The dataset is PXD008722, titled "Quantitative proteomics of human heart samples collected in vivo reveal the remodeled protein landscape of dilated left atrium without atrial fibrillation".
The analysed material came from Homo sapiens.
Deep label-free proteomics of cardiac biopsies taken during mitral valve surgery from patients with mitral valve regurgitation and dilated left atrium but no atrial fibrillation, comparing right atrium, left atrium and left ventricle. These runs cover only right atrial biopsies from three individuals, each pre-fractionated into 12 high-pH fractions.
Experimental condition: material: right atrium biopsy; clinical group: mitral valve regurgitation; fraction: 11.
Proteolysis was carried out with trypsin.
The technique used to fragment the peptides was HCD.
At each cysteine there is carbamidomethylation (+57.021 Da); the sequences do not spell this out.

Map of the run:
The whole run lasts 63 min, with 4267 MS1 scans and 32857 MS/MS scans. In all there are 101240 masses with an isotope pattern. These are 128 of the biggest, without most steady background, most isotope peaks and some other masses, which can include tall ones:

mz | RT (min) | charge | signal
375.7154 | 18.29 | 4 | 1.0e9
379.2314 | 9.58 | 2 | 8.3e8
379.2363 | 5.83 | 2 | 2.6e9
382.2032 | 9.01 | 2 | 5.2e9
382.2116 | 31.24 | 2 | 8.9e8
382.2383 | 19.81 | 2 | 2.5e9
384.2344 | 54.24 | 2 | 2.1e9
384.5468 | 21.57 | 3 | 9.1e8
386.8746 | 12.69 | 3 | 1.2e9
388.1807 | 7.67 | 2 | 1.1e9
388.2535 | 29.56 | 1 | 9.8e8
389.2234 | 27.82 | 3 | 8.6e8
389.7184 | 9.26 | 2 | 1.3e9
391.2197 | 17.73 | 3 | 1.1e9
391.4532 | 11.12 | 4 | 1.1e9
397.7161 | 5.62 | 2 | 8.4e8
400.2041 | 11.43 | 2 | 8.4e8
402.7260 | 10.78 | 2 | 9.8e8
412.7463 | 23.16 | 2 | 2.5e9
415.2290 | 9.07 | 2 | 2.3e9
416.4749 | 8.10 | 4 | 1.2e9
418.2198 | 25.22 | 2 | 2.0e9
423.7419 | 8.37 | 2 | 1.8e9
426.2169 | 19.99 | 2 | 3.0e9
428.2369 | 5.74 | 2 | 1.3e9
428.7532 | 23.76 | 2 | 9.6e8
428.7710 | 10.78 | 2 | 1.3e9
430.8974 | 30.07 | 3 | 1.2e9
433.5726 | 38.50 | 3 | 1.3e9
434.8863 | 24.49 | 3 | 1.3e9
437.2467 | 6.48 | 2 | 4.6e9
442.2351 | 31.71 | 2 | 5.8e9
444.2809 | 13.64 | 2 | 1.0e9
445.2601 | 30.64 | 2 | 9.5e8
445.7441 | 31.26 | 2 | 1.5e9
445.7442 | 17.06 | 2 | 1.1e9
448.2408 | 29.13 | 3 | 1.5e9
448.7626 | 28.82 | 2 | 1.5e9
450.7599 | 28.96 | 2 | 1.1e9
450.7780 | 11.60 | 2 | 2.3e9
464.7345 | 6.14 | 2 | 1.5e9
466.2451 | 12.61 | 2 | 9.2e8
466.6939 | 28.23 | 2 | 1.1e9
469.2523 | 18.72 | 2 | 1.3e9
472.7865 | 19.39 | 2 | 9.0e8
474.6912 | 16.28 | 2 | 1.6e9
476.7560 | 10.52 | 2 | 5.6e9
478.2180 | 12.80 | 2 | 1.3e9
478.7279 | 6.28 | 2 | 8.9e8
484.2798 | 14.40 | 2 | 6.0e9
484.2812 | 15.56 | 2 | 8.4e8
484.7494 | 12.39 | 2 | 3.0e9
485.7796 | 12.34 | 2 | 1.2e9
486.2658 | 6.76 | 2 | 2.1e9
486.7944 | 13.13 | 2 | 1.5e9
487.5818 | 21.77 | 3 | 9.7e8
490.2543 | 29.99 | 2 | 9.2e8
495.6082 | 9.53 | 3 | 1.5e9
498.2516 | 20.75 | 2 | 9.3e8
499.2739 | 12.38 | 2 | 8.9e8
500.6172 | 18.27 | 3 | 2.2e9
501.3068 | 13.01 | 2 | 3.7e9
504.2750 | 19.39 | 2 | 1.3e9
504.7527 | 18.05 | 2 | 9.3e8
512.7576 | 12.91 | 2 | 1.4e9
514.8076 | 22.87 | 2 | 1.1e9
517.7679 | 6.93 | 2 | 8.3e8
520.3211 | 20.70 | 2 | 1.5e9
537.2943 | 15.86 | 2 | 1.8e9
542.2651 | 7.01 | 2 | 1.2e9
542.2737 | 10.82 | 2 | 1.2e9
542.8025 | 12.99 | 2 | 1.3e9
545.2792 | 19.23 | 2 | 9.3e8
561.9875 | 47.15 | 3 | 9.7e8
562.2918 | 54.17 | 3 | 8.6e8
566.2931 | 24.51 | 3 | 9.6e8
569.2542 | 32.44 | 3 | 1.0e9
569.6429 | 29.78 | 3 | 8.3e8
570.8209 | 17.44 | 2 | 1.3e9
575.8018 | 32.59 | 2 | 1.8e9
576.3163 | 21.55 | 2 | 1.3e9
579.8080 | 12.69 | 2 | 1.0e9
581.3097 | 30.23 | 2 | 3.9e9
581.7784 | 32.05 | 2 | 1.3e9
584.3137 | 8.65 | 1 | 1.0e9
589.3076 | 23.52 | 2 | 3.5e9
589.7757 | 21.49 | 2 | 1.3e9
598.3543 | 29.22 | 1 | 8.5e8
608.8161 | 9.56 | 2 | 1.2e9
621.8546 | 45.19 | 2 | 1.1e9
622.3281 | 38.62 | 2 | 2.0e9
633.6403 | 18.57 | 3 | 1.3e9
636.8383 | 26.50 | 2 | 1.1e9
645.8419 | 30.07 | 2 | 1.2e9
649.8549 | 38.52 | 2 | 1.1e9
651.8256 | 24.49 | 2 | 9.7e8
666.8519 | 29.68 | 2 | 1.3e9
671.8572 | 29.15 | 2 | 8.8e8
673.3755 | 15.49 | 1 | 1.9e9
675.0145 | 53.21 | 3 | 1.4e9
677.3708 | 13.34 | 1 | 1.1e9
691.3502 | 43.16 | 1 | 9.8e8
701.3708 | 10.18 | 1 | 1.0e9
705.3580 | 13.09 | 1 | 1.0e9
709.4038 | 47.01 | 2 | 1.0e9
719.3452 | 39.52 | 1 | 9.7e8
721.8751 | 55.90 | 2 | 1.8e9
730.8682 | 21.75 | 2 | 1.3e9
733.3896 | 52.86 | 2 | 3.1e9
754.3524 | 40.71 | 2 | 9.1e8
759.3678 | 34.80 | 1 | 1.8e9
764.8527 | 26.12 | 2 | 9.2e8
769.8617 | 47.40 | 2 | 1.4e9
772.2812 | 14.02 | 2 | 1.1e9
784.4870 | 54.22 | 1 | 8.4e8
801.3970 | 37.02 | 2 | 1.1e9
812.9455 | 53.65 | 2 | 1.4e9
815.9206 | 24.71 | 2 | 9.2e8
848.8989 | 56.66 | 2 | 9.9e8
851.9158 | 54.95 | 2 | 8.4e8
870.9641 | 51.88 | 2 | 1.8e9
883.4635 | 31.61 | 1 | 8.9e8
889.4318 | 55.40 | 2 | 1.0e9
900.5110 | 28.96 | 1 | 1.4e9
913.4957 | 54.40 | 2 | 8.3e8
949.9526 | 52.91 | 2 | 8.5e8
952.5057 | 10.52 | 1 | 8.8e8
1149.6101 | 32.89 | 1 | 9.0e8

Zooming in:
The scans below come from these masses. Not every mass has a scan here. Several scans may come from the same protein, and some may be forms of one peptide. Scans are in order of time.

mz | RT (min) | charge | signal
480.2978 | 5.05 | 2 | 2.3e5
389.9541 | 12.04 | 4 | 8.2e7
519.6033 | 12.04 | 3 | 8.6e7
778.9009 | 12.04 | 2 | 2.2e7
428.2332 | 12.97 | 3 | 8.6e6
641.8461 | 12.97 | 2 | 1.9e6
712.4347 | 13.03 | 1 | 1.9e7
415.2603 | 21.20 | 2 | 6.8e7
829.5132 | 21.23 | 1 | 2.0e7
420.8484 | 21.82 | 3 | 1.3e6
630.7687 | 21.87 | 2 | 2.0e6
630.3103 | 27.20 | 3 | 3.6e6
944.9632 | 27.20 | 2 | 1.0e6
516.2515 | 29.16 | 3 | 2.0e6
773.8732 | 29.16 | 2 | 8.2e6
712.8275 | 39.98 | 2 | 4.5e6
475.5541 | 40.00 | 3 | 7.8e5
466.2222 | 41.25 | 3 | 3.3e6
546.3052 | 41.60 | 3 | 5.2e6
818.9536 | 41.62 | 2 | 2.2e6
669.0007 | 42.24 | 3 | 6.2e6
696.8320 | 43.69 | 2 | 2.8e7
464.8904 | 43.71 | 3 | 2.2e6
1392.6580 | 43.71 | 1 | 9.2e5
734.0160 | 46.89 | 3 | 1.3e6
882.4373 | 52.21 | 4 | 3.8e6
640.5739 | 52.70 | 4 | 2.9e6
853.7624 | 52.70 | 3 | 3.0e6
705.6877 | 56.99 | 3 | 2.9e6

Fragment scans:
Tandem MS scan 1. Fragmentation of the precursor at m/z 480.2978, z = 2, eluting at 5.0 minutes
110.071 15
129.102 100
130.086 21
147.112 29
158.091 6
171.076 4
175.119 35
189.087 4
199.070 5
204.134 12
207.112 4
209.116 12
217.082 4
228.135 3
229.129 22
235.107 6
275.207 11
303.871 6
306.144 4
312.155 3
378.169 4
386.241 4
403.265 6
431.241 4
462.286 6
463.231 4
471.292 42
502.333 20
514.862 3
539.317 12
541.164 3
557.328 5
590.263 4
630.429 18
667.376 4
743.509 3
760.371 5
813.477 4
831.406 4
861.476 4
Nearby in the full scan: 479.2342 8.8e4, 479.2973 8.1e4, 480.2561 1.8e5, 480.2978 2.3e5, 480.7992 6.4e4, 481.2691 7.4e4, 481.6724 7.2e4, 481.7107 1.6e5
Top candidate: ESLKVQKK (99%)
Fragment matches:
129.102	y1-H2O
130.086	y1-NH3
147.112	y1
189.087	a2
199.070	b2-H2O
217.082	b2
228.135	internal-VQ
275.207	y2
312.155	b3-H2O
386.241	y3-NH3
403.265	y3
471.292	prec-H2O++
502.333	y4
539.317	b5-H2O
557.328	b5
630.429	y5
667.376	b6-H2O
743.509	y6
813.477	b7

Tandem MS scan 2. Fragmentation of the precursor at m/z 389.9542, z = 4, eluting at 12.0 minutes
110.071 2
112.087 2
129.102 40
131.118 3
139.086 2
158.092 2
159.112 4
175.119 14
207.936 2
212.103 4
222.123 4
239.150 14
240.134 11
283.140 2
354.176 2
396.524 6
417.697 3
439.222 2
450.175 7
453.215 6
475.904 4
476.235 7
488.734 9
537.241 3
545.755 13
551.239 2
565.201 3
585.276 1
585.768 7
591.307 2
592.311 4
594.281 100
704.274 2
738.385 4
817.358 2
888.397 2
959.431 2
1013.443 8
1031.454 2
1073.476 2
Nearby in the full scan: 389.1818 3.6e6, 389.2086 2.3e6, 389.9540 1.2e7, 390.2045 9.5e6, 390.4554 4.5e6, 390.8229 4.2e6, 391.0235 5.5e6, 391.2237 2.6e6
Top candidate: LQKPNAAIRDCDR (99%)
Fragment matches:
112.087	imm R-NH3
158.092	y1-NH3
175.119	y1
212.103	internal-PN
283.140	internal-PNA
354.176	internal-PNAA
396.524	y10+++
417.697	y6++
439.222	y11+++
450.175	y3
453.215	y7++
488.734	y8++
537.241	y9-NH3++
545.755	y9++
565.201	y4
585.276	y10-H2O++
585.768	y10-NH3++
594.281	y10++
704.274	y5-NH3
817.358	y6-NH3
888.397	y7-NH3
959.431	y8-NH3
1073.476	y9-NH3

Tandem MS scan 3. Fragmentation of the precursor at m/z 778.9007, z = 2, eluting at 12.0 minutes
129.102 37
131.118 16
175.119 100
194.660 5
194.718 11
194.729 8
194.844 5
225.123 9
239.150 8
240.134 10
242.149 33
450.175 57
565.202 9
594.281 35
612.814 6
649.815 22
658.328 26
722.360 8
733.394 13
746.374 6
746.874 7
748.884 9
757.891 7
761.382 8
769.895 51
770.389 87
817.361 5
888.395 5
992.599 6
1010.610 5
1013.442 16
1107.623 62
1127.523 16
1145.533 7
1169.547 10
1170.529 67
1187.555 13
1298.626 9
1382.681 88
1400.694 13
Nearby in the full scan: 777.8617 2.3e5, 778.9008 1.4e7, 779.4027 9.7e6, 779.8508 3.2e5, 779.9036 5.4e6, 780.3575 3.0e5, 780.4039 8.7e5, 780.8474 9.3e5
Same neutral mass as scan 2, at another charge and at about the same time. Shared peaks include scan 2's y1, y3, y4 and y10++.
Top candidate: LQKPNAAIRDCDR (99%)
Fragment matches:
175.119	y1
225.123	b2-NH3
242.149	b2
450.175	y3
565.202	y4
594.281	y10++
649.815	y11-NH3++
658.328	y11++
722.360	y12++
769.895	prec-H2O++
770.389	prec-NH3++
817.361	y6-NH3
888.395	y7-NH3
992.599	b9
1107.623	b10
1169.547	y10-H2O
1170.529	y10-NH3
1187.555	y10
1298.626	y11-NH3
1382.681	b12

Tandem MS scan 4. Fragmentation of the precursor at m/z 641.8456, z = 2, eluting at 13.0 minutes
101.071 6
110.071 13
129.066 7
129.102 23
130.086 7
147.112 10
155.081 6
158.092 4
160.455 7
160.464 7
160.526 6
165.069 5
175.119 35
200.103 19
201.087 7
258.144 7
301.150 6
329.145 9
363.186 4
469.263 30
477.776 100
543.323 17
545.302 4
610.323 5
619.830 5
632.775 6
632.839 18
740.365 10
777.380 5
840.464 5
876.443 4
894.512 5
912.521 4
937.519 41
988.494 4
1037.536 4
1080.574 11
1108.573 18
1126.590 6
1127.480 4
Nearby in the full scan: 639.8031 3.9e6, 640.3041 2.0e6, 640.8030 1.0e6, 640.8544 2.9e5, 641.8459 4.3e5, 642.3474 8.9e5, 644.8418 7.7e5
Top candidate: AGAEPGTRPSLAR (99%)
Fragment matches:
101.071	a2
129.066	b2
155.081	internal-PG
158.092	y1-NH3
175.119	y1
200.103	b3
201.087	internal-AE
301.150	a4
329.145	b4
469.263	y9-NH3++
477.776	y9++
543.323	y5
632.839	prec-H2O++
740.365	b8
840.464	y8-NH3
937.519	y9-NH3
1037.536	b11
1080.574	a12
1108.573	b12

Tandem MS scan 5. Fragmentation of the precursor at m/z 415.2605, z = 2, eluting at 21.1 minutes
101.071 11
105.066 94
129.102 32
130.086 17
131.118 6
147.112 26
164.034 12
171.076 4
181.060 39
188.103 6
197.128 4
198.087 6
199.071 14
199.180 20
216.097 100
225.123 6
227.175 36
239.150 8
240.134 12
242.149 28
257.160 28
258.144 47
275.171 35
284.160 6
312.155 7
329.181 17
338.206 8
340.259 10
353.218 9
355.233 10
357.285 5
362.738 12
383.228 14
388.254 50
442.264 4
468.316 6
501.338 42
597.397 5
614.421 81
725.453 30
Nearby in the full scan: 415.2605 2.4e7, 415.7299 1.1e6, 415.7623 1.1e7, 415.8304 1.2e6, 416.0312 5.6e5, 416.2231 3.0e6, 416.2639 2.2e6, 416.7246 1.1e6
Top candidate: SQLLLQK (85%); alternatively SQLILQK (15%)
Fragment matches (best match):
101.071	imm Q
129.102	y1-H2O
130.086	y1-NH3
147.112	y1
188.103	a2
198.087	b2-H2O
199.071	b2-NH3
199.180	internal-LL-CO
216.097	b2
227.175	internal-LL
242.149	internal-QL
257.160	y2-H2O
258.144	y2-NH3
275.171	y2
312.155	b3-NH3
329.181	b3
340.259	internal-LLL
355.233	internal-QLL
388.254	y3
442.264	b4
468.316	internal-QLLL
501.338	y4
597.397	y5-NH3
614.421	y5
725.453	y6-NH3

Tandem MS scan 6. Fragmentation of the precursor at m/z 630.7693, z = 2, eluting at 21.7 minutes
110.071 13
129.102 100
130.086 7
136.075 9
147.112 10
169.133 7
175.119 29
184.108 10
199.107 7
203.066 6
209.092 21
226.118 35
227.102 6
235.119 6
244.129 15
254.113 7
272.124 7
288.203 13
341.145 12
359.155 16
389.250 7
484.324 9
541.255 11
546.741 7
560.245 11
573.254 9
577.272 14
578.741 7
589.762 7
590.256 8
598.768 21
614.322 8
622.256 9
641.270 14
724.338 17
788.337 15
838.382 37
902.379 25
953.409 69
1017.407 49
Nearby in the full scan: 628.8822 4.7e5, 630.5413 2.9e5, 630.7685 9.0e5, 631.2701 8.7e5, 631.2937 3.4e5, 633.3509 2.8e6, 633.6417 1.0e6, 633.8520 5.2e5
Top candidate: DKDNFW(diox)M(ox)TR (90%)
Fragment matches:
175.119	y1
226.118	b2-H2O
227.102	b2-NH3
244.129	b2
341.145	b3-H2O
359.155	b3
541.255	y8-CH4SO++
573.254	y8++
577.272	y4-CH4SO
598.768	prec-CH4SO++
622.256	prec-NH3++
641.270	y4
724.338	y5-CH4SO
788.337	y5
838.382	y6-CH4SO
902.379	y6
953.409	y7-CH4SO
1017.407	y7

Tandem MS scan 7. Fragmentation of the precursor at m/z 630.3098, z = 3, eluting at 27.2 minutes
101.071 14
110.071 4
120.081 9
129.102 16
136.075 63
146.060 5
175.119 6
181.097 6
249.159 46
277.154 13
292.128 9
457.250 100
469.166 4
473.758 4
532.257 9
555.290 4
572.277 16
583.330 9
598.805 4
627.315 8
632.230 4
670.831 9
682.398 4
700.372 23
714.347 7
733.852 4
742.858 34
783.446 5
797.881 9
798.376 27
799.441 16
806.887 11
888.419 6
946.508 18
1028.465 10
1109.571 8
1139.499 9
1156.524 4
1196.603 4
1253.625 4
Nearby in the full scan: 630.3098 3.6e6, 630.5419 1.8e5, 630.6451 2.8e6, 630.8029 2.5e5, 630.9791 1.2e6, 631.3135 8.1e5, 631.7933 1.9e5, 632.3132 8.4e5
Top candidate: IYQGSSGSYFVKDPQGR (99%)
Fragment matches:
101.071	imm Q
120.081	imm F
136.075	imm Y
175.119	y1
249.159	a2
277.154	b2
292.128	internal-YQ
457.250	y4
473.758	y8++
555.290	y9++
572.277	y5
598.805	y10++
627.315	y11++
670.831	y12++
700.372	y6
714.347	y13++
733.852	y14-H2O++
742.858	y14++
797.881	y15-H2O++
798.376	y15-NH3++
799.441	y7
806.887	y15++
888.419	y16++
946.508	y8
1109.571	y9
1196.603	y10
1253.625	y11

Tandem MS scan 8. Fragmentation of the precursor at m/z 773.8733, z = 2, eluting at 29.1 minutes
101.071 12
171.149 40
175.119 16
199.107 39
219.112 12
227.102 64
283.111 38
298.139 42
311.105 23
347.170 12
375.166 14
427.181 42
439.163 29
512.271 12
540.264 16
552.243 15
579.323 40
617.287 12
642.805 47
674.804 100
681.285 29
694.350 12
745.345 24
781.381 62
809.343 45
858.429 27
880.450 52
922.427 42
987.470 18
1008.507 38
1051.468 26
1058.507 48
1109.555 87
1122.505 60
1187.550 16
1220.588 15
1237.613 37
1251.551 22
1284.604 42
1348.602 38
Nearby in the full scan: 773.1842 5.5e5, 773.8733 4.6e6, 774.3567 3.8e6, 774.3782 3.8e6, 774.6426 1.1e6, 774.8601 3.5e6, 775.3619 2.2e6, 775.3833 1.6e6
Top candidate: VVPEAELQEETM(ox)R (99%)
Fragment matches:
101.071	imm Q
171.149	a2
175.119	y1
298.139	internal-PEA
427.181	internal-PEAE
540.264	internal-PEAEL
552.243	y4
617.287	y5-CH4SO
642.805	y11-CH4SO++
674.804	y11++
681.285	y5
745.345	y6-CH4SO
809.343	y6
858.429	y7-CH4SO
922.427	y7
987.470	y8-CH4SO
1051.468	y8
1058.507	y9-CH4SO
1122.505	y9
1187.550	y10-CH4SO
1251.551	y10
1284.604	y11-CH4SO
1348.602	y11
Probably mixed in: M(ox)YQTQVSDAGLYR (2+), giving b2 311.105, b3 439.163, y5 579.323, y6 694.350, y7 781.381, y8 880.450, y9 1008.507, y10 1109.555, y11 1237.613

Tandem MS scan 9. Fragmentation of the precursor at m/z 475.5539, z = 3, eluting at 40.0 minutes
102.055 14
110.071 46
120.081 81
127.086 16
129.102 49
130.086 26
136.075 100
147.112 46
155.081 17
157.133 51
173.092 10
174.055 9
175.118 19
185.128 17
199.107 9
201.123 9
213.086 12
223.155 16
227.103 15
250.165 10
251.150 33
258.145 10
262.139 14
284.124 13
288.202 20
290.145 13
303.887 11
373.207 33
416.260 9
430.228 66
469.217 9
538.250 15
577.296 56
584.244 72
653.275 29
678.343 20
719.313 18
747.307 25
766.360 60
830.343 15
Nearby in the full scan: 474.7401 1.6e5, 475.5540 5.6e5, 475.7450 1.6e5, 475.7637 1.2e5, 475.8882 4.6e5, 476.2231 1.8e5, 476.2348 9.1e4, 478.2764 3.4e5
Top candidate: HLW(diox)DYTFGPEK (90%)
Fragment matches:
102.055	imm E
110.071	imm H
120.081	imm F
127.086	internal-GP-CO
129.102	y1-H2O
130.086	y1-NH3
136.075	imm Y
147.112	y1
155.081	internal-GP
199.107	internal-PE-CO
223.155	a2
227.103	internal-PE
251.150	b2
258.145	y2-H2O
284.124	internal-GPE
373.207	y3
430.228	y4
469.217	b3
577.296	y5
584.244	b4
678.343	y6
719.313	a5
747.307	b5
830.343	b6-H2O

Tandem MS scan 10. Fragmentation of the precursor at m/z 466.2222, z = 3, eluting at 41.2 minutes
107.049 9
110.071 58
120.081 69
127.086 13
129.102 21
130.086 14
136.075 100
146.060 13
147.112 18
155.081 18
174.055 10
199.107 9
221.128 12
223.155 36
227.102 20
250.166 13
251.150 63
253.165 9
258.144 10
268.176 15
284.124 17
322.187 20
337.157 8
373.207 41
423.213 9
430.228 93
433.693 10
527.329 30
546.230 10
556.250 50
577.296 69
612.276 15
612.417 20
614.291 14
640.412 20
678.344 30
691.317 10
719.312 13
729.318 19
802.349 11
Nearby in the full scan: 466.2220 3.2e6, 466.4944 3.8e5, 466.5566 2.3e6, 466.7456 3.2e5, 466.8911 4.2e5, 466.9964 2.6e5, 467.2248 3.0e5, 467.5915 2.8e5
Compared with scan 9, the neutral mass is about 28.00 Da lighter. The peaks in common include that scan's b2, y1, y3, y4, y5 and y6. Shifted by that mass: scan 9's b4 to 556.250, b5 to 719.312.
Top candidate: HLW(kyn)DYTFGPEK (90%)
Fragment matches:
110.071	imm H
120.081	imm F
127.086	internal-GP-CO
129.102	y1-H2O
130.086	y1-NH3
136.075	imm Y
147.112	y1
155.081	internal-GP
199.107	internal-PE-CO
223.155	a2
227.102	internal-PE
251.150	b2
258.144	y2-H2O
284.124	internal-GPE
373.207	y3
423.213	b3-H2O
430.228	y4
556.250	b4
577.296	y5
678.344	y6
691.317	a5
719.312	b5
802.349	b6-H2O

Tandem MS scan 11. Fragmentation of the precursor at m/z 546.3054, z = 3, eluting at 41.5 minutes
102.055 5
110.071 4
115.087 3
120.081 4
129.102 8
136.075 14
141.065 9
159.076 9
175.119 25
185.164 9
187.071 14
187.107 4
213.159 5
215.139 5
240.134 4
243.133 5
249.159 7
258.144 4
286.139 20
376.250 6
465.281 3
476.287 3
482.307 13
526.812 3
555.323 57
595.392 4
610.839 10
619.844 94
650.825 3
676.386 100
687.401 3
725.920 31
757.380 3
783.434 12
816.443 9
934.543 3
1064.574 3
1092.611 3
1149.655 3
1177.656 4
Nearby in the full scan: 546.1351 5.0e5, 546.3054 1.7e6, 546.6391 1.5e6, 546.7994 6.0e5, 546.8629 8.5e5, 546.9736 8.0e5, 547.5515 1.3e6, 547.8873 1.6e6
Top candidate: ADVLEGTAERLPPIR (99%)
Fragment matches:
102.055	imm E
159.076	a2
175.119	y1
185.164	internal-VL-CO
187.071	b2
213.159	internal-VL
215.139	internal-LE-CO
243.133	internal-LE
258.144	a3
286.139	b3
376.250	y6++
465.281	y4-NH3
476.287	y8++
482.307	y4
526.812	y9++
555.323	y10++
595.392	y5
610.839	y11-H2O++
619.844	y11++
676.386	y12++
725.920	y13++
783.434	y14++
934.543	y8-NH3
1092.611	y10-NH3

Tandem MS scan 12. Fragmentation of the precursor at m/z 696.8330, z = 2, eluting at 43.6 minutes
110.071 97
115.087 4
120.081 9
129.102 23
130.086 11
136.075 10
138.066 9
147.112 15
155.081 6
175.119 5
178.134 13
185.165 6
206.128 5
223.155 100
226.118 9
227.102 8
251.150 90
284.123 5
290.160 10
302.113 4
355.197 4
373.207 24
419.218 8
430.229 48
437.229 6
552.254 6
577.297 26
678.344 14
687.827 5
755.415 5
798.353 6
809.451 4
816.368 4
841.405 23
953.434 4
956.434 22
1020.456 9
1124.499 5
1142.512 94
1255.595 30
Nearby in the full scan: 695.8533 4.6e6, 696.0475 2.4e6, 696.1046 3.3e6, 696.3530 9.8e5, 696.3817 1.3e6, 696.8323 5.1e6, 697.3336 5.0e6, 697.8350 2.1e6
Relative to scan 10, this peptide measures about 3.99 Da lighter. Shared peaks include scan 10's b2, y1, y3, y4, y5 and y6. Shifted by that mass: that scan's b4 to 552.254.
Top candidate: HLWDYTFGPEK (99%)
Fragment matches:
110.071	imm H
120.081	imm F
129.102	y1-H2O
130.086	y1-NH3
136.075	imm Y
147.112	y1
155.081	internal-GP
223.155	a2
227.102	internal-PE
251.150	b2
284.123	internal-GPE
302.113	internal-WD
355.197	y3-H2O
373.207	y3
419.218	b3-H2O
430.229	y4
437.229	b3
552.254	b4
577.297	y5
678.344	y6
687.827	prec-H2O++
798.353	b6-H2O
816.368	b6
841.405	y7
956.434	y8
1020.456	b8
1124.499	y9-H2O
1142.512	y9
1255.595	y10

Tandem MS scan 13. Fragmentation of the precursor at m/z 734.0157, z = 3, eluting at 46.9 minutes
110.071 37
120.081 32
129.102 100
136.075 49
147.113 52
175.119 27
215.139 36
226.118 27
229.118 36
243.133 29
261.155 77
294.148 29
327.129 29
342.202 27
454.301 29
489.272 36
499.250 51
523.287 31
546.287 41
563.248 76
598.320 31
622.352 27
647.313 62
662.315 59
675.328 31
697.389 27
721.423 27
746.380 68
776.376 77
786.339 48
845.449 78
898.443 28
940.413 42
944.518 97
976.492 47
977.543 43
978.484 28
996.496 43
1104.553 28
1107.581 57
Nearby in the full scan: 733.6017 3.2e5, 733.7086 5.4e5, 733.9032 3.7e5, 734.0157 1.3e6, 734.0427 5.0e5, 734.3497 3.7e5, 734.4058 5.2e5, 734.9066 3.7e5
Top candidate: IETDHW(kyn)PGPPSFAVVGPDM(ox)K (35%)
Fragment matches:
110.071	imm H
120.081	imm F
129.102	y1-H2O
147.113	y1
215.139	a2
243.133	b2
294.148	y2
499.250	y5-CH4SO
563.248	y5
598.320	y6-CH4SO
662.315	y6
697.389	y7-CH4SO
786.339	b6
940.413	b8

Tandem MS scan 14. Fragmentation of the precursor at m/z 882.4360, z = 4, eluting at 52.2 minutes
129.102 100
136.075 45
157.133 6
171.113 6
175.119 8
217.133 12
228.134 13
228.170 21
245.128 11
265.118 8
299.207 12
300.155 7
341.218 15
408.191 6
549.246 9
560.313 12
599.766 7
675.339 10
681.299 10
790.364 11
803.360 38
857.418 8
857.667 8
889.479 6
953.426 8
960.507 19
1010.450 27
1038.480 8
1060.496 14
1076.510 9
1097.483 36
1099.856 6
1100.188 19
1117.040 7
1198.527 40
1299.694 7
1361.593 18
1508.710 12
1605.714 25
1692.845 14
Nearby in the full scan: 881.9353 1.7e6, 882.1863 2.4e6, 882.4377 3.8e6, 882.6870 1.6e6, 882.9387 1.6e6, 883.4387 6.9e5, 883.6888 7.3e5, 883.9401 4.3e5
Top candidate: VKAIYDIERPDLITYEPFYTSGYDDKQER selected as M+2 (90%)
Fragment matches:
136.075	imm Y
175.119	y1
217.133	internal-PF-CO
228.170	b2
245.128	internal-PF
265.118	internal-TY
299.207	b3
408.191	internal-PFY
549.246	y9++
560.313	y4
599.766	y10++
675.339	y5
681.299	y11++
790.364	y6
803.360	y13++
953.426	y7
960.507	b16++
1010.450	y8
1038.480	y25+++
1097.483	y9
1099.856	y27+++
1100.188	y27+++ isotope
1198.527	y10
1361.593	y11
1605.714	y13

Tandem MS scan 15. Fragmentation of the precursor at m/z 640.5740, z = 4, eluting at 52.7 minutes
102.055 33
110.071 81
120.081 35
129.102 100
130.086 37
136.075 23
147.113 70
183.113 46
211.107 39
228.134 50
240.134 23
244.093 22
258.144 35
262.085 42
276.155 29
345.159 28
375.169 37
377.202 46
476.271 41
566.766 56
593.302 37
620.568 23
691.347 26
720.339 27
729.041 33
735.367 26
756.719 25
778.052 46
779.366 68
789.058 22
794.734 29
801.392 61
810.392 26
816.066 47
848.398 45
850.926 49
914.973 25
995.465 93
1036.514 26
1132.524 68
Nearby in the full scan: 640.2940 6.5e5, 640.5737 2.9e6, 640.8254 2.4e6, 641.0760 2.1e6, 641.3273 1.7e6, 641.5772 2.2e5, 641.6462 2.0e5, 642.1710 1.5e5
Top candidate: LNM(ox)LNEKVDQLLHFQEDVTEK (99%)
Fragment matches:
102.055	imm E
110.071	imm H
120.081	imm F
129.102	y1-H2O
130.086	y1-NH3
147.113	y1
211.107	b2-NH3
228.134	b2
244.093	internal-NE
258.144	y2-H2O
262.085	internal-NM(ox)
276.155	y2
375.169	b3
377.202	y3
476.271	y4
566.766	y9++
691.347	y17+++
720.339	y6
729.041	y18+++
735.367	y12-NH3++
778.052	y19+++
801.392	y13++
816.066	y20+++
848.398	y7
850.926	y14++
914.973	y15++
995.465	y8
1036.514	y17++
1132.524	y9

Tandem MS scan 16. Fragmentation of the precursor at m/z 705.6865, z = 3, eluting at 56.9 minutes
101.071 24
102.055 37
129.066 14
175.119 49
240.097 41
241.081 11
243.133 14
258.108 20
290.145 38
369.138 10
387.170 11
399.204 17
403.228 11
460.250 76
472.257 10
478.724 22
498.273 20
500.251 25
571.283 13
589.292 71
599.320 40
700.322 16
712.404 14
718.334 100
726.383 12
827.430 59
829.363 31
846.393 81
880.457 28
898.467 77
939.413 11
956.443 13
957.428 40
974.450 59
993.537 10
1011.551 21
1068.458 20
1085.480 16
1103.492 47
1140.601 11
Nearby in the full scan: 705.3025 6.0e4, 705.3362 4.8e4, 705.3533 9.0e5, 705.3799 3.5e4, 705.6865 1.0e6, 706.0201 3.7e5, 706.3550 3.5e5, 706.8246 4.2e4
Top candidate: not identified

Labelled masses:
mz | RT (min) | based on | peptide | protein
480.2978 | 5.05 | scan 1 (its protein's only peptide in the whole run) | ESLKVQKK | OSBPL8 (rests on one peptide)
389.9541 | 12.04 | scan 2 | LQKPNAAIRDCDR | ST13 (or a close relative)
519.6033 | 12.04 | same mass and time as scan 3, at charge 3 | LQKPNAAIRDCDR | ST13 (or a close relative)
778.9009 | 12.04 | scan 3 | LQKPNAAIRDCDR | ST13 (or a close relative)
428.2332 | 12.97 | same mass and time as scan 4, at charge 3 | AGAEPGTRPSLAR | MYLK3
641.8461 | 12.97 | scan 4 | AGAEPGTRPSLAR | MYLK3
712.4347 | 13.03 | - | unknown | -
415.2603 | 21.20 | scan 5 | SQLLLQK | MYLK3 (or a close relative)
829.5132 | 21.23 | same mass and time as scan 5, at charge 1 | SQLLLQK | MYLK3 (or a close relative)
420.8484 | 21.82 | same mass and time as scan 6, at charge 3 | DKDNFW(diox)M(ox)TR | ACTR2
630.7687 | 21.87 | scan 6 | DKDNFW(diox)M(ox)TR | ACTR2
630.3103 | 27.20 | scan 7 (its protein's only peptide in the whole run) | IYQGSSGSYFVKDPQGR | PI4K2A (rests on one peptide)
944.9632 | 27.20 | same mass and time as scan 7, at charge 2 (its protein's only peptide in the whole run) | IYQGSSGSYFVKDPQGR | PI4K2A (rests on one peptide)
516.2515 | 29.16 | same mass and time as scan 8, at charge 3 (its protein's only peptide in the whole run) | VVPEAELQEETM(ox)R | ECHDC3 (rests on one peptide)
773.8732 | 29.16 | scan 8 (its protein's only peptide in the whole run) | VVPEAELQEETM(ox)R | ECHDC3 (rests on one peptide)
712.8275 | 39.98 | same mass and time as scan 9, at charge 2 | HLW(diox)DYTFGPEK | ACTR2
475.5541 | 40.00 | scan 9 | HLW(diox)DYTFGPEK | ACTR2
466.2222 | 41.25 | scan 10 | HLW(kyn)DYTFGPEK | ACTR2
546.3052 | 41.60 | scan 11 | ADVLEGTAERLPPIR | MYLK3
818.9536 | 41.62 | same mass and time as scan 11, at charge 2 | ADVLEGTAERLPPIR | MYLK3
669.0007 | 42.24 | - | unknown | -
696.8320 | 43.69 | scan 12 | HLWDYTFGPEK | ACTR2
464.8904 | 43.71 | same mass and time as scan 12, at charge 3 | HLWDYTFGPEK | ACTR2
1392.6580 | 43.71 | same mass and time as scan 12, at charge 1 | HLWDYTFGPEK | ACTR2
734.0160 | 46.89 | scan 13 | IETDHW(kyn)PGPPSFAVVGPDM(ox)K (only a guess) | ABLIM1, if the peptide is right
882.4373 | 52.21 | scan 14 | VKAIYDIERPDLITYEPFYTSGYDDKQER selected as M+2 | ABLIM1
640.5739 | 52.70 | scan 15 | LNM(ox)LNEKVDQLLHFQEDVTEK | MYLK3
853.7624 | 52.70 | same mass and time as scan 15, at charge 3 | LNM(ox)LNEKVDQLLHFQEDVTEK | MYLK3
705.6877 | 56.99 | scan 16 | unknown | -

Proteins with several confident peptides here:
- Scans 4, 5, 11 and 15: 4 peptides of Myosin light chain kinase 3 (MYLK3, Q32MK0). These scans cover residues 29-49, 194-208, 420-432 and 786-792 of its 819 residues. 1 of the peptides could also come from a close relative.
- Scans 6, 9, 10 and 12: 2 peptides of Actin-related protein 2 (ACTR2, P61160). These scans cover residues 87-97 and 367-375 of its 394 residues.